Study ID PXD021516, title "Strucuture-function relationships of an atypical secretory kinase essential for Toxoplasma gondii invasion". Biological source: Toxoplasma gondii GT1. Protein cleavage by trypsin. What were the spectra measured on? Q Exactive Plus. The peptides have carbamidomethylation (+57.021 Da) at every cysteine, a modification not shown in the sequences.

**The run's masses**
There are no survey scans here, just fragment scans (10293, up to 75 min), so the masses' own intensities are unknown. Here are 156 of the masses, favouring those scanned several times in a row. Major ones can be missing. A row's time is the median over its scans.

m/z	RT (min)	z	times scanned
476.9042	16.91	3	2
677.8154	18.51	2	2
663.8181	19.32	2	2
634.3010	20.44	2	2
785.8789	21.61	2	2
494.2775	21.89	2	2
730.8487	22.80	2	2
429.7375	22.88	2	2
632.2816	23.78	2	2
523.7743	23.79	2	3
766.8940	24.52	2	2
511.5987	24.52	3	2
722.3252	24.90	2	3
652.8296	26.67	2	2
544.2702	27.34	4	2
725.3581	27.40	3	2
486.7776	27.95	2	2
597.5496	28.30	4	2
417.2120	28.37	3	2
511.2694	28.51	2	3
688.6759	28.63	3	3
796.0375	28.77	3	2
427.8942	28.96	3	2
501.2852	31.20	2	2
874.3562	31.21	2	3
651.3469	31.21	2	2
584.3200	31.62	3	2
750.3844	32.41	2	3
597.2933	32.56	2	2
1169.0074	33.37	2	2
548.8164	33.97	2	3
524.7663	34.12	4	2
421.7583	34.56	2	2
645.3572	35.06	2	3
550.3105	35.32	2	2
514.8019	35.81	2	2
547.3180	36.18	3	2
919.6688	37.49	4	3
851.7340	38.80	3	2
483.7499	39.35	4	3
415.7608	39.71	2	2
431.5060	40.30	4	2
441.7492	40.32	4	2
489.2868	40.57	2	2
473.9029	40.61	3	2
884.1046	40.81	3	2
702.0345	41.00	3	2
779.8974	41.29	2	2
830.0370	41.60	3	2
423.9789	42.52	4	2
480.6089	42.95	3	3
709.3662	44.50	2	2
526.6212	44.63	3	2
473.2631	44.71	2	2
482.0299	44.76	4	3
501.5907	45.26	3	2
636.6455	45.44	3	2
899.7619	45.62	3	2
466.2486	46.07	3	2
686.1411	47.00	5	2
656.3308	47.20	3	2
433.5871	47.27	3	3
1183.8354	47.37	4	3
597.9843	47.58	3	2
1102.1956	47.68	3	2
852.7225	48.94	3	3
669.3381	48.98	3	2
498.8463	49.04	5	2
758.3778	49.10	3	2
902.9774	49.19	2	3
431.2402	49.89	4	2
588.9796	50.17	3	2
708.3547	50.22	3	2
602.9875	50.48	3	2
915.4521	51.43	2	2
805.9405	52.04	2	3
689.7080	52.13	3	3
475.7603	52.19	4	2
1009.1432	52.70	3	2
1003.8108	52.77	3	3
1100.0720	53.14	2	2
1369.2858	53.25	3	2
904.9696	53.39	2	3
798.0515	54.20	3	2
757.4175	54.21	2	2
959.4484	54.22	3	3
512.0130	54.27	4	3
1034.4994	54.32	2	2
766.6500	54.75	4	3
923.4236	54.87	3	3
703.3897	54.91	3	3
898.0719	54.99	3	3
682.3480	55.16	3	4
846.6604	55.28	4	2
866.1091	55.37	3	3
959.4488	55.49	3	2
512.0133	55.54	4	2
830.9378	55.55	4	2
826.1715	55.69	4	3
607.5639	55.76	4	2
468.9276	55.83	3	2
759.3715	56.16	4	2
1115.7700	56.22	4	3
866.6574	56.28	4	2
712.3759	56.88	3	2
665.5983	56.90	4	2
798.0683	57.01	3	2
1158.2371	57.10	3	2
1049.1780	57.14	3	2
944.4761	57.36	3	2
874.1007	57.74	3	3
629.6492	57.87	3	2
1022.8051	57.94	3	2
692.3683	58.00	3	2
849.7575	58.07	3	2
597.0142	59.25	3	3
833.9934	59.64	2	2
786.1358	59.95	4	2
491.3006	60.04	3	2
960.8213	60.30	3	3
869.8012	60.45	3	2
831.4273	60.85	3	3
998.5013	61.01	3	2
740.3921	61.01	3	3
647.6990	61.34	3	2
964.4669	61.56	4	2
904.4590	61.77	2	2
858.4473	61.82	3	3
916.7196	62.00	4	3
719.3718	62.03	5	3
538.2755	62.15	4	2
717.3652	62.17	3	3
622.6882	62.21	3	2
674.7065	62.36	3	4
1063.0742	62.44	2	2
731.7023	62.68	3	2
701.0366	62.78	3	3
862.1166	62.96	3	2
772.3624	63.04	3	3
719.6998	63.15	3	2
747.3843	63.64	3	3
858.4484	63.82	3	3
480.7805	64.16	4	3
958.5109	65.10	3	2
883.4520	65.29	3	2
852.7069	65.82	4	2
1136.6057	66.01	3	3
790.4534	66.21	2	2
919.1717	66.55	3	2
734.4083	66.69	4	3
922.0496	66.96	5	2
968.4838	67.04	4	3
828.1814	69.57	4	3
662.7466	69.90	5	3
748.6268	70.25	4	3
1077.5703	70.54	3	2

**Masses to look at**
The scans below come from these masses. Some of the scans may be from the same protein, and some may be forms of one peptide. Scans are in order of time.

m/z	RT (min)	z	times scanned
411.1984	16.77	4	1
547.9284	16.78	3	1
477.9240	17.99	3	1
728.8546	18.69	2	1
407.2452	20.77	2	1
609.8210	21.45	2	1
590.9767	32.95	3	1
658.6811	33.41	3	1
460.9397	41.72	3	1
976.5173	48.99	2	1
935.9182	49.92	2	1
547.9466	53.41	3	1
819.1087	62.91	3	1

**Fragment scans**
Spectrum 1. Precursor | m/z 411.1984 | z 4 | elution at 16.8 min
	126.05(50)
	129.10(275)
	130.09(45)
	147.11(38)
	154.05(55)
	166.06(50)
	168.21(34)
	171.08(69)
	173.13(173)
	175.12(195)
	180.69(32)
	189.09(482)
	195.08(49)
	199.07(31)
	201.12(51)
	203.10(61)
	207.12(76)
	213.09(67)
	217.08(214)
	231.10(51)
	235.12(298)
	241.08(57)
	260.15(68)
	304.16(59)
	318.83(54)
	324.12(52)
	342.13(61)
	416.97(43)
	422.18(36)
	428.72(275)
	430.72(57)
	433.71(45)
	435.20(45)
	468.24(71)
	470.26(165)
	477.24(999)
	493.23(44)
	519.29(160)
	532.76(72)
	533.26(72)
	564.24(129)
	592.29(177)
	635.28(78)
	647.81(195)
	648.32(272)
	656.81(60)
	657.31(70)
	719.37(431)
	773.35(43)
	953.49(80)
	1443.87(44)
ID: LSEETEPHAESKER
ID confidence: 0.99
Interpreted peaks:
- 175.12: y1+
- 304.16: y2+
- 519.29: y4+
- 260.15: y4++
- 719.37: y6+
- 428.72: y7++
- 953.49: y8+
- 477.24: y8++
- 592.29: y10++
- 656.81: y11++
- 201.12: b2+
- 468.24: y8-H2O++
- 532.76: y9-H2O++
- 647.81: y11-H2O++
- 173.13: a2+
- 189.09: internal SE-CO
- 203.10: internal ET-CO
- 207.12: internal PH-CO
- 213.09: internal ET-H2O
- 217.08: internal SE
- 231.10: internal ET
- 235.12: internal PH
- 435.20: internal EPHA
- 533.26: y9-H2O++ 13C
- 657.31: y11++ 13C

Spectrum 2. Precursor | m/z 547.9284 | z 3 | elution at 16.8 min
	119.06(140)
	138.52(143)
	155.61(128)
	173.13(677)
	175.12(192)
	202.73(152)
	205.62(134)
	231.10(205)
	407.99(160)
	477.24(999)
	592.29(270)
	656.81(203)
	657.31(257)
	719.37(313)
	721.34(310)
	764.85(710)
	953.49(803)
Same neutral mass as scan 1, in a different charge state and at about the same time. Shared peaks include scan 1's y1+, y6+, y8+, y8++, y10++ and y11++.
ID: LSEETEPHAESKER
ID confidence: 0.99
Interpreted peaks:
- 175.12: y1+
- 719.37: y6+
- 953.49: y8+
- 477.24: y8++
- 592.29: y10++
- 656.81: y11++
- 721.34: y12++
- 764.85: y13++
- 173.13: a2+
- 231.10: internal ET
- 657.31: y11++ 13C

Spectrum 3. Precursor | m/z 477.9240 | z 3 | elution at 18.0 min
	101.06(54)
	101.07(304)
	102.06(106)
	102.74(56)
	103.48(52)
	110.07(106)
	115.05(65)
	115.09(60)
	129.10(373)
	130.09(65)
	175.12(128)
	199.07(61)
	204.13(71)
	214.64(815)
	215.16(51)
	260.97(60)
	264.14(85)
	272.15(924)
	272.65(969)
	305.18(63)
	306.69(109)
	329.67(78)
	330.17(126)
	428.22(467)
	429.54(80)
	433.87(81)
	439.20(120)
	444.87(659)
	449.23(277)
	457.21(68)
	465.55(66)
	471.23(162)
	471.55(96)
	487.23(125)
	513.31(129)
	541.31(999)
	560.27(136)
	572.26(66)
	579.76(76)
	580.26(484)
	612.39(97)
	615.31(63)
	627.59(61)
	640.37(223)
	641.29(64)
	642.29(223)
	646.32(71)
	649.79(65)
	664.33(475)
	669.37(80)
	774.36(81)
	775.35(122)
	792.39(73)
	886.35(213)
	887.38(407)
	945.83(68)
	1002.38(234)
ID: GRDVIVQSQSGTGK
ID confidence: 0.99
Interpreted peaks:
- 204.13: y2+
- 305.18: y3+
- 449.23: y5+
- 664.33: y7+
- 792.39: y8+
- 428.22: b4+
- 541.31: b5+
- 640.37: b6+
- 129.10: y1-H2O+
- 130.09: y1-NH3+
- 560.27: y6-NH3+
- 646.32: y7-H2O+
- 775.35: y8-NH3+
- 513.31: a5+
- 612.39: a6+
- 101.07: Imm-Q

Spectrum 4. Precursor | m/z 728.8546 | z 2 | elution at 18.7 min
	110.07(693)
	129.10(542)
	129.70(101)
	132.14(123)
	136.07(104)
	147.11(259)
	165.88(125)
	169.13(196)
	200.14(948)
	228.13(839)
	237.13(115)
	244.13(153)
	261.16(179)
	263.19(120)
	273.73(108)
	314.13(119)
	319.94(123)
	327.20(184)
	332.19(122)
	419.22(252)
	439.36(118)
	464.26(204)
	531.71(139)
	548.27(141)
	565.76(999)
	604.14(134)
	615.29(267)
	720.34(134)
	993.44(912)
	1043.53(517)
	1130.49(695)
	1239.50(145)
ID: NIVHGSDSVESANK
ID confidence: 0.99
Interpreted peaks:
- 147.11: y1+
- 261.16: y2+
- 332.19: y3+
- 419.22: y4+
- 548.27: y5+
- 993.44: y10+
- 1130.49: y11+
- 565.76: y11++
- 615.29: y12++
- 228.13: b2+
- 327.20: b3+
- 464.26: b4+
- 129.10: y1-H2O+
- 244.13: y2-NH3+
- 200.14: a2+
- 720.34: p-NH3++
- 237.13: internal VH
- 110.07: Imm-H

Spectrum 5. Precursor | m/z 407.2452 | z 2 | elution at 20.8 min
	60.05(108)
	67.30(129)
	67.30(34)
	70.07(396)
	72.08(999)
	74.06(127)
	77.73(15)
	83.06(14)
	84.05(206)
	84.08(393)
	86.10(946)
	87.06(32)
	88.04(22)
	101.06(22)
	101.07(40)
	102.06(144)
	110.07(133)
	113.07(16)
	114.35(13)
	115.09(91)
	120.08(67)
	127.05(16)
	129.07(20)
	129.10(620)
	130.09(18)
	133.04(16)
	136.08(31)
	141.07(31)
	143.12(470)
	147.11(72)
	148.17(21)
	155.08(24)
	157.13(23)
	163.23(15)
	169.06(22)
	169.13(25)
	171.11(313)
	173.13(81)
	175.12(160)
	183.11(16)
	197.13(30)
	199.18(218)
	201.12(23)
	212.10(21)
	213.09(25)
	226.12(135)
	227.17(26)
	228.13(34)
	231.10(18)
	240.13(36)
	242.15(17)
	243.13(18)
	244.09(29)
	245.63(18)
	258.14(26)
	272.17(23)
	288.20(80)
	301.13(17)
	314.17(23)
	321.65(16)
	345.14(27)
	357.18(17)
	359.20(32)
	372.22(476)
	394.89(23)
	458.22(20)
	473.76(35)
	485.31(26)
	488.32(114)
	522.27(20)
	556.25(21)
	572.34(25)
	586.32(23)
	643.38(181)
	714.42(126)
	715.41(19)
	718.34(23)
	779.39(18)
ID: VAASLPQK
ID confidence: 0.99
Interpreted peaks:
- 147.11: y1+
- 372.22: y3+
- 485.31: y4+
- 572.34: y5+
- 643.38: y6+
- 714.42: y7+
- 171.11: b2+
- 242.15: b3+
- 129.10: y1-H2O+
- 130.09: y1-NH3+
- 258.14: y2-NH3+
- 143.12: a2+
- 173.13: internal SL-CO
- 183.11: internal SL-H2O
- 201.12: internal SL
- 226.12: internal PQ
- 60.05: Imm-S
- 70.07: Imm-P
- 72.08: Imm-V
- 84.05: Imm-Q-NH3
- 84.08: Imm-K-NH3
- 86.10: Imm-L/I
- 101.07: Imm-Q

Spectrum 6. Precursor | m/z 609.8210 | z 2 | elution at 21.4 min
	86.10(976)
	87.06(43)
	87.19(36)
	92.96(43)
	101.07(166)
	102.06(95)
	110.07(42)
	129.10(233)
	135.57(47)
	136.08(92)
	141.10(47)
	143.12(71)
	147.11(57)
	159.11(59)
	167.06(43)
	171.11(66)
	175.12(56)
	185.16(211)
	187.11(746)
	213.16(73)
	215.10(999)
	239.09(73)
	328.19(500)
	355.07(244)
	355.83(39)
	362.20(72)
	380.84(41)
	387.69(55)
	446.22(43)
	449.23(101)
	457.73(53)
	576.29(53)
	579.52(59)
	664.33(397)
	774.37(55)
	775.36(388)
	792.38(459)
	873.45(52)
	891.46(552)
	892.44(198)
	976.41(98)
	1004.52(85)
Relative to scan 3, the neutral mass is about 213.12 Da lighter. The peaks in common include scan 3's y5+, y7+ and y8+. Moved by the same mass: scan 3's b4+ to 215.10 (b2+ here), b5+ to 328.19 (b3+ here).
ID: DVIVQSQSGTGK
ID confidence: 0.99
Interpreted peaks:
- 147.11: y1+
- 362.20: y4+
- 449.23: y5+
- 664.33: y7+
- 792.38: y8+
- 891.46: y9+
- 446.22: y9++
- 215.10: b2+
- 328.19: b3+
- 129.10: y1-H2O+
- 774.37: y8-H2O+
- 775.36: y8-NH3+
- 387.69: y8-H2O++
- 873.45: y9-H2O+
- 187.11: a2+
- 185.16: internal VI-CO
- 213.16: internal VI
- 86.10: Imm-L/I
- 101.07: Imm-Q

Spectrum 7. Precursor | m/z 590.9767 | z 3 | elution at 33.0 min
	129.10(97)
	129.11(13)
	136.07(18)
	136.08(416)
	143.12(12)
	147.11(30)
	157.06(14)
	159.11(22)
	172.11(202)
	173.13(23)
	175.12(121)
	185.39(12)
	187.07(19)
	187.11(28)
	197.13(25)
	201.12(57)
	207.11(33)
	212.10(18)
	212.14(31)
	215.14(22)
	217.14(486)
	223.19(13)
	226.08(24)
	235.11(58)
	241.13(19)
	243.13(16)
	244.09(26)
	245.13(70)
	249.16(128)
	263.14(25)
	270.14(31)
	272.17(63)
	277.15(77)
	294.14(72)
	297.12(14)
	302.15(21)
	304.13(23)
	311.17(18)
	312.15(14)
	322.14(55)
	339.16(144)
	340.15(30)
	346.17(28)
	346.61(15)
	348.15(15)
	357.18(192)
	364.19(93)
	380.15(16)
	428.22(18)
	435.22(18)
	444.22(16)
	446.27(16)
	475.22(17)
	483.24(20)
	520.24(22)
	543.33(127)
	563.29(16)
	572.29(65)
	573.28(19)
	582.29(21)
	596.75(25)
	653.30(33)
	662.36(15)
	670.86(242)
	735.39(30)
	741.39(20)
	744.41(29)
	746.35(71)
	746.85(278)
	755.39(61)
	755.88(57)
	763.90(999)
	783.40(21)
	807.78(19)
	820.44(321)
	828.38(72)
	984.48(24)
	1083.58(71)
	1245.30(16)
ID: MLGETRPLESNPGTLR
ID confidence: 0.99
Interpreted peaks:
- 175.12: y1+
- 446.27: y4+
- 543.33: y5+
- 272.17: y5++
- 744.41: y7+
- 1083.58: y10+
- 670.86: y12++
- 735.39: y13++
- 763.90: y14++
- 820.44: y15++
- 245.13: b2+
- 302.15: b3+
- 364.19: y7-NH3++
- 428.22: y8-H2O++
- 662.36: y12-NH3++
- 755.39: y14-NH3++
- 217.14: a2+
- 187.07: internal GE
- 197.13: internal TL-H2O
- 212.10: internal NP
- 215.14: internal TL
- 243.13: internal LE

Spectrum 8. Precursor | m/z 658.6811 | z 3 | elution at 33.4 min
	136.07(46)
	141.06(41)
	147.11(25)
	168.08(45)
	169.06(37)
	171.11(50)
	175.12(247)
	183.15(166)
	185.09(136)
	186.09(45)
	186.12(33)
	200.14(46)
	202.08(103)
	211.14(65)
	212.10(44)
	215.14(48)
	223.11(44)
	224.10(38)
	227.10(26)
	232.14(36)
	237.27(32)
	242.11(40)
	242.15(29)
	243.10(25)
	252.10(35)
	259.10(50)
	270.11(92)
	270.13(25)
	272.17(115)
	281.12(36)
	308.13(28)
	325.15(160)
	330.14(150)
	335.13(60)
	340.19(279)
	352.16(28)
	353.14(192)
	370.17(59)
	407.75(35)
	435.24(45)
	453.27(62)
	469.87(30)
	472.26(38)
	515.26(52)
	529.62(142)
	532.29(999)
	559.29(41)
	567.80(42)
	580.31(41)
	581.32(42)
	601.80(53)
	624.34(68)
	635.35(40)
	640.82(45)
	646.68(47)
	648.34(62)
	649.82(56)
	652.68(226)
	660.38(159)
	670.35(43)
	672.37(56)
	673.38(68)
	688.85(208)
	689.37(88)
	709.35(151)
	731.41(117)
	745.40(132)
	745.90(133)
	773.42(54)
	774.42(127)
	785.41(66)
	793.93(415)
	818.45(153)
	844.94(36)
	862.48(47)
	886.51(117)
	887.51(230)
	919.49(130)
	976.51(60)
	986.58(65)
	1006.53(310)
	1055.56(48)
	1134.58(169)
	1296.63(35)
ID: QGTTPLELQSTSAKPPYR
ID confidence: 0.99
Interpreted peaks:
- 175.12: y1+
- 435.24: y3+
- 532.29: y4+
- 660.38: y5+
- 731.41: y6+
- 818.45: y7+
- 919.49: y8+
- 1006.53: y9+
- 1134.58: y10+
- 567.80: y10++
- 624.34: y11++
- 688.85: y12++
- 745.40: y13++
- 793.93: y14++
- 186.09: b2+
- 1055.56: b10+
- 515.26: y4-NH3+
- 559.29: y10-NH3++
- 785.41: y14-NH3++
- 168.08: b2-H2O+
- 169.06: b2-NH3+
- 270.11: b3-NH3+
- 370.17: b4-H2O+
- 580.31: b6-H2O+
- 709.35: b7-H2O+
- 1296.63: b13-H2O+
- 652.68: p-H2O+++
- 183.15: internal PL-CO
- 200.14: internal AK
- 211.14: internal PL
- 242.15: internal LQ
- 340.19: internal PLE
- 453.27: internal PLEL
- 136.07: Imm-Y
- 745.90: y13++ 13C

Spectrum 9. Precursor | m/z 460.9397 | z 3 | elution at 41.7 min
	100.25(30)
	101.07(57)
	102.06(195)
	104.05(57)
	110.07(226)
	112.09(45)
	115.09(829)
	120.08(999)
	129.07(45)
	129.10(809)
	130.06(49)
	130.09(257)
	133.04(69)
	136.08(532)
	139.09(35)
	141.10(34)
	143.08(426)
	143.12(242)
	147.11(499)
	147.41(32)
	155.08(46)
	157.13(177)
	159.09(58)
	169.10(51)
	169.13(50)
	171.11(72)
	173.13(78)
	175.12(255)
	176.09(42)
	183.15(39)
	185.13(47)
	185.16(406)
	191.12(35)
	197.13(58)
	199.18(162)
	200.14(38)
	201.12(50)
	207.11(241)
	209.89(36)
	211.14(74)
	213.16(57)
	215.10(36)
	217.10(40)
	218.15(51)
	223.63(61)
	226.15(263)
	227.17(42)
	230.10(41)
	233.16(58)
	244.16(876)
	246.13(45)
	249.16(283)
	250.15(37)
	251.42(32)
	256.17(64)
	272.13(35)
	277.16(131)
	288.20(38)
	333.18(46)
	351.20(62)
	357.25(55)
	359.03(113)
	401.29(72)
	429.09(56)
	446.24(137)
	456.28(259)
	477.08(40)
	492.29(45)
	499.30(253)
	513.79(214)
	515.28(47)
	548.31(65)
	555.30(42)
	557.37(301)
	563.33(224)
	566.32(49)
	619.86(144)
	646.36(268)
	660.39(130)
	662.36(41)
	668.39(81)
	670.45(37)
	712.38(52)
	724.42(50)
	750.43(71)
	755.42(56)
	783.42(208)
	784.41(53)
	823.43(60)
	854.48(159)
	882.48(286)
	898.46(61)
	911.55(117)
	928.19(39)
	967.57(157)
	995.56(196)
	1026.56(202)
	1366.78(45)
ID: AALVDGIRPMLPK
ID confidence: 0.99
Interpreted peaks:
- 147.11: y1+
- 244.16: y2+
- 357.25: y3+
- 911.55: y8+
- 456.28: y8++
- 513.79: y9++
- 563.33: y10++
- 619.86: y11++
- 143.08: b2+
- 256.17: b3+
- 129.10: y1-H2O+
- 130.09: y1-NH3+
- 226.15: y2-H2O+
- 115.09: a2+
- 104.05: Imm-M
- 112.09: Imm-R-NH3

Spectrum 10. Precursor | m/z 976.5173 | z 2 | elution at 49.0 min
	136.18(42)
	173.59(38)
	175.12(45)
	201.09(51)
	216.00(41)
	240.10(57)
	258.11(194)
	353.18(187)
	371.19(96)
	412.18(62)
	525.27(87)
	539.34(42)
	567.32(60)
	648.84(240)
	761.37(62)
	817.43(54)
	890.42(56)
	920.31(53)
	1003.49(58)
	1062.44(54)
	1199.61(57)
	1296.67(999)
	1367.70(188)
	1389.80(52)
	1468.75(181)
ID: EQLLTAPPVLEGADEELK
ID confidence: 0.99
Interpreted peaks:
- 761.37: y7+
- 1003.49: y9+
- 1199.61: y11+
- 1296.67: y12+
- 648.84: y12++
- 1367.70: y13+
- 1468.75: y14+
- 258.11: b2+
- 371.19: b3+
- 240.10: b2-H2O+
- 353.18: b3-H2O+
- 567.32: b5-H2O+

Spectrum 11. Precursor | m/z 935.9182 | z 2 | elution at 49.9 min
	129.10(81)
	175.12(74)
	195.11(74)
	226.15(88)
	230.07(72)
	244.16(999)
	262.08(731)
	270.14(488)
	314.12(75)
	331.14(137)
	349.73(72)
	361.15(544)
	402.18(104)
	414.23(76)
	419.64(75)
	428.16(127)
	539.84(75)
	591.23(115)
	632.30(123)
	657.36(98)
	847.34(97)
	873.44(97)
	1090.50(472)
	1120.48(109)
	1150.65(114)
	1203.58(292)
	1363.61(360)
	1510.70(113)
ID: TCVFCLGCLQCIDPK
ID confidence: 0.99
Interpreted peaks:
- 244.16: y2+
- 632.30: y5+
- 873.44: y7+
- 1090.50: y9+
- 1203.58: y10+
- 1363.61: y11+
- 1510.70: y12+
- 262.08: b2+
- 361.15: b3+
- 129.10: y1-H2O+
- 226.15: y2-H2O+
- 331.14: internal CLG
- 402.18: internal CLQ

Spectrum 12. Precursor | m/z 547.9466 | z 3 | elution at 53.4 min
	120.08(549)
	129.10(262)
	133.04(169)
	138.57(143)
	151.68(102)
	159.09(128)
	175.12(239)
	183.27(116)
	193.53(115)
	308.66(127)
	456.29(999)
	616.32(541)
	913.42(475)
ID: YRDFMSLLCPIAR
ID confidence: 0.90
Interpreted peaks:
- 175.12: y1+
- 456.29: y4+
- 616.32: y5+
- 308.66: y5++
- 913.42: b7+
- 120.08: Imm-F
- 133.04: Imm-C(cam)

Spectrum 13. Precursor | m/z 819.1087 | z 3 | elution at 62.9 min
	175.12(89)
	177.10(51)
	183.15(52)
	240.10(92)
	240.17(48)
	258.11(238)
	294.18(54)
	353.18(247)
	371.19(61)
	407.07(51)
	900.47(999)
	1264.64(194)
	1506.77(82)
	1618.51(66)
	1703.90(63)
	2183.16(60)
Compared with scan 10, this peptide measures about 503.28 Da heavier. Recurring here: that scan's b2+ and b3+. Moved by the same mass, divided by the ion's charge: that scan's y7+ to 1264.64 (y11+ here), y9+ to 1506.77 (y13+ here), y12++ to 900.47 (y16++ here).
ID: EQLLTAPPVLEGADEELKSFLR
ID confidence: 0.90
Interpreted peaks:
- 175.12: y1+
- 1264.64: y11+
- 1506.77: y13+
- 900.47: y16++
- 258.11: b2+
- 371.19: b3+
- 240.10: b2-H2O+
- 353.18: b3-H2O+
- 294.18: internal PPV

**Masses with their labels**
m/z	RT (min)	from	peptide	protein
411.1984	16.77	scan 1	LSEETEPHAESKER	Putative 26s proteasome regulatory complex subunit (S7URU8)
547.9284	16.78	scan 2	LSEETEPHAESKER	Putative 26s proteasome regulatory complex subunit (S7URU8)
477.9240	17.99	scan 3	GRDVIVQSQSGTGK	RNA helicase (A0A125YSV5)
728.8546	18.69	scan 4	NIVHGSDSVESANK	Nucleoside diphosphate kinase (A0A125YXT7)
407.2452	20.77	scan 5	VAASLPQK	IMC-associated protein 1 (S7W2S3)
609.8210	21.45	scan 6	DVIVQSQSGTGK	RNA helicase (A0A125YSV5)
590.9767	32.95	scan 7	MLGETRPLESNPGTLR	Nucleoside diphosphate kinase (A0A125YXT7)
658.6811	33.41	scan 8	QGTTPLELQSTSAKPPYR	IMC-associated protein 1 (S7W2S3)
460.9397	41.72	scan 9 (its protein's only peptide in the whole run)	AALVDGIRPMLPK	Microneme protein MIC11 (A0A125YJF7) (rests on one peptide)
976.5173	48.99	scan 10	EQLLTAPPVLEGADEELK	Putative 26s proteasome regulatory complex subunit (S7URU8)
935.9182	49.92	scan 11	TCVFCLGCLQCIDPK	RNA helicase (A0A125YSV5)
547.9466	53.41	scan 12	YRDFMSLLCPIAR	Putative 26s proteasome regulatory complex subunit (S7URU8)
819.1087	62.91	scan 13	EQLLTAPPVLEGADEELKSFLR	Putative 26s proteasome regulatory complex subunit (S7URU8)

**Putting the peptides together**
- Scans 1, 2, 10, 12 and 13: 4 peptides of Putative 26s proteasome regulatory complex subunit (TGGT1_238180, S7URU8). These scans cover residues 57-70, 268-289 and 296-308 of its 417 residues.
- Scans 3, 6 and 11: 3 peptides of RNA helicase (TGGT1_256770, A0A125YSV5). These scans cover residues 59-87 of its 395 residues.
- Scans 4 and 7: 2 peptides of Nucleoside diphosphate kinase (TGGT1_295350, A0A125YXT7). These scans cover residues 92-107 and 117-130 of its 155 residues.
- Scans 5 and 8: 2 peptides of IMC-associated protein 1 (TGGT1_283510, S7W2S3). These scans cover residues 60-67 and 100-117 of its 314 residues.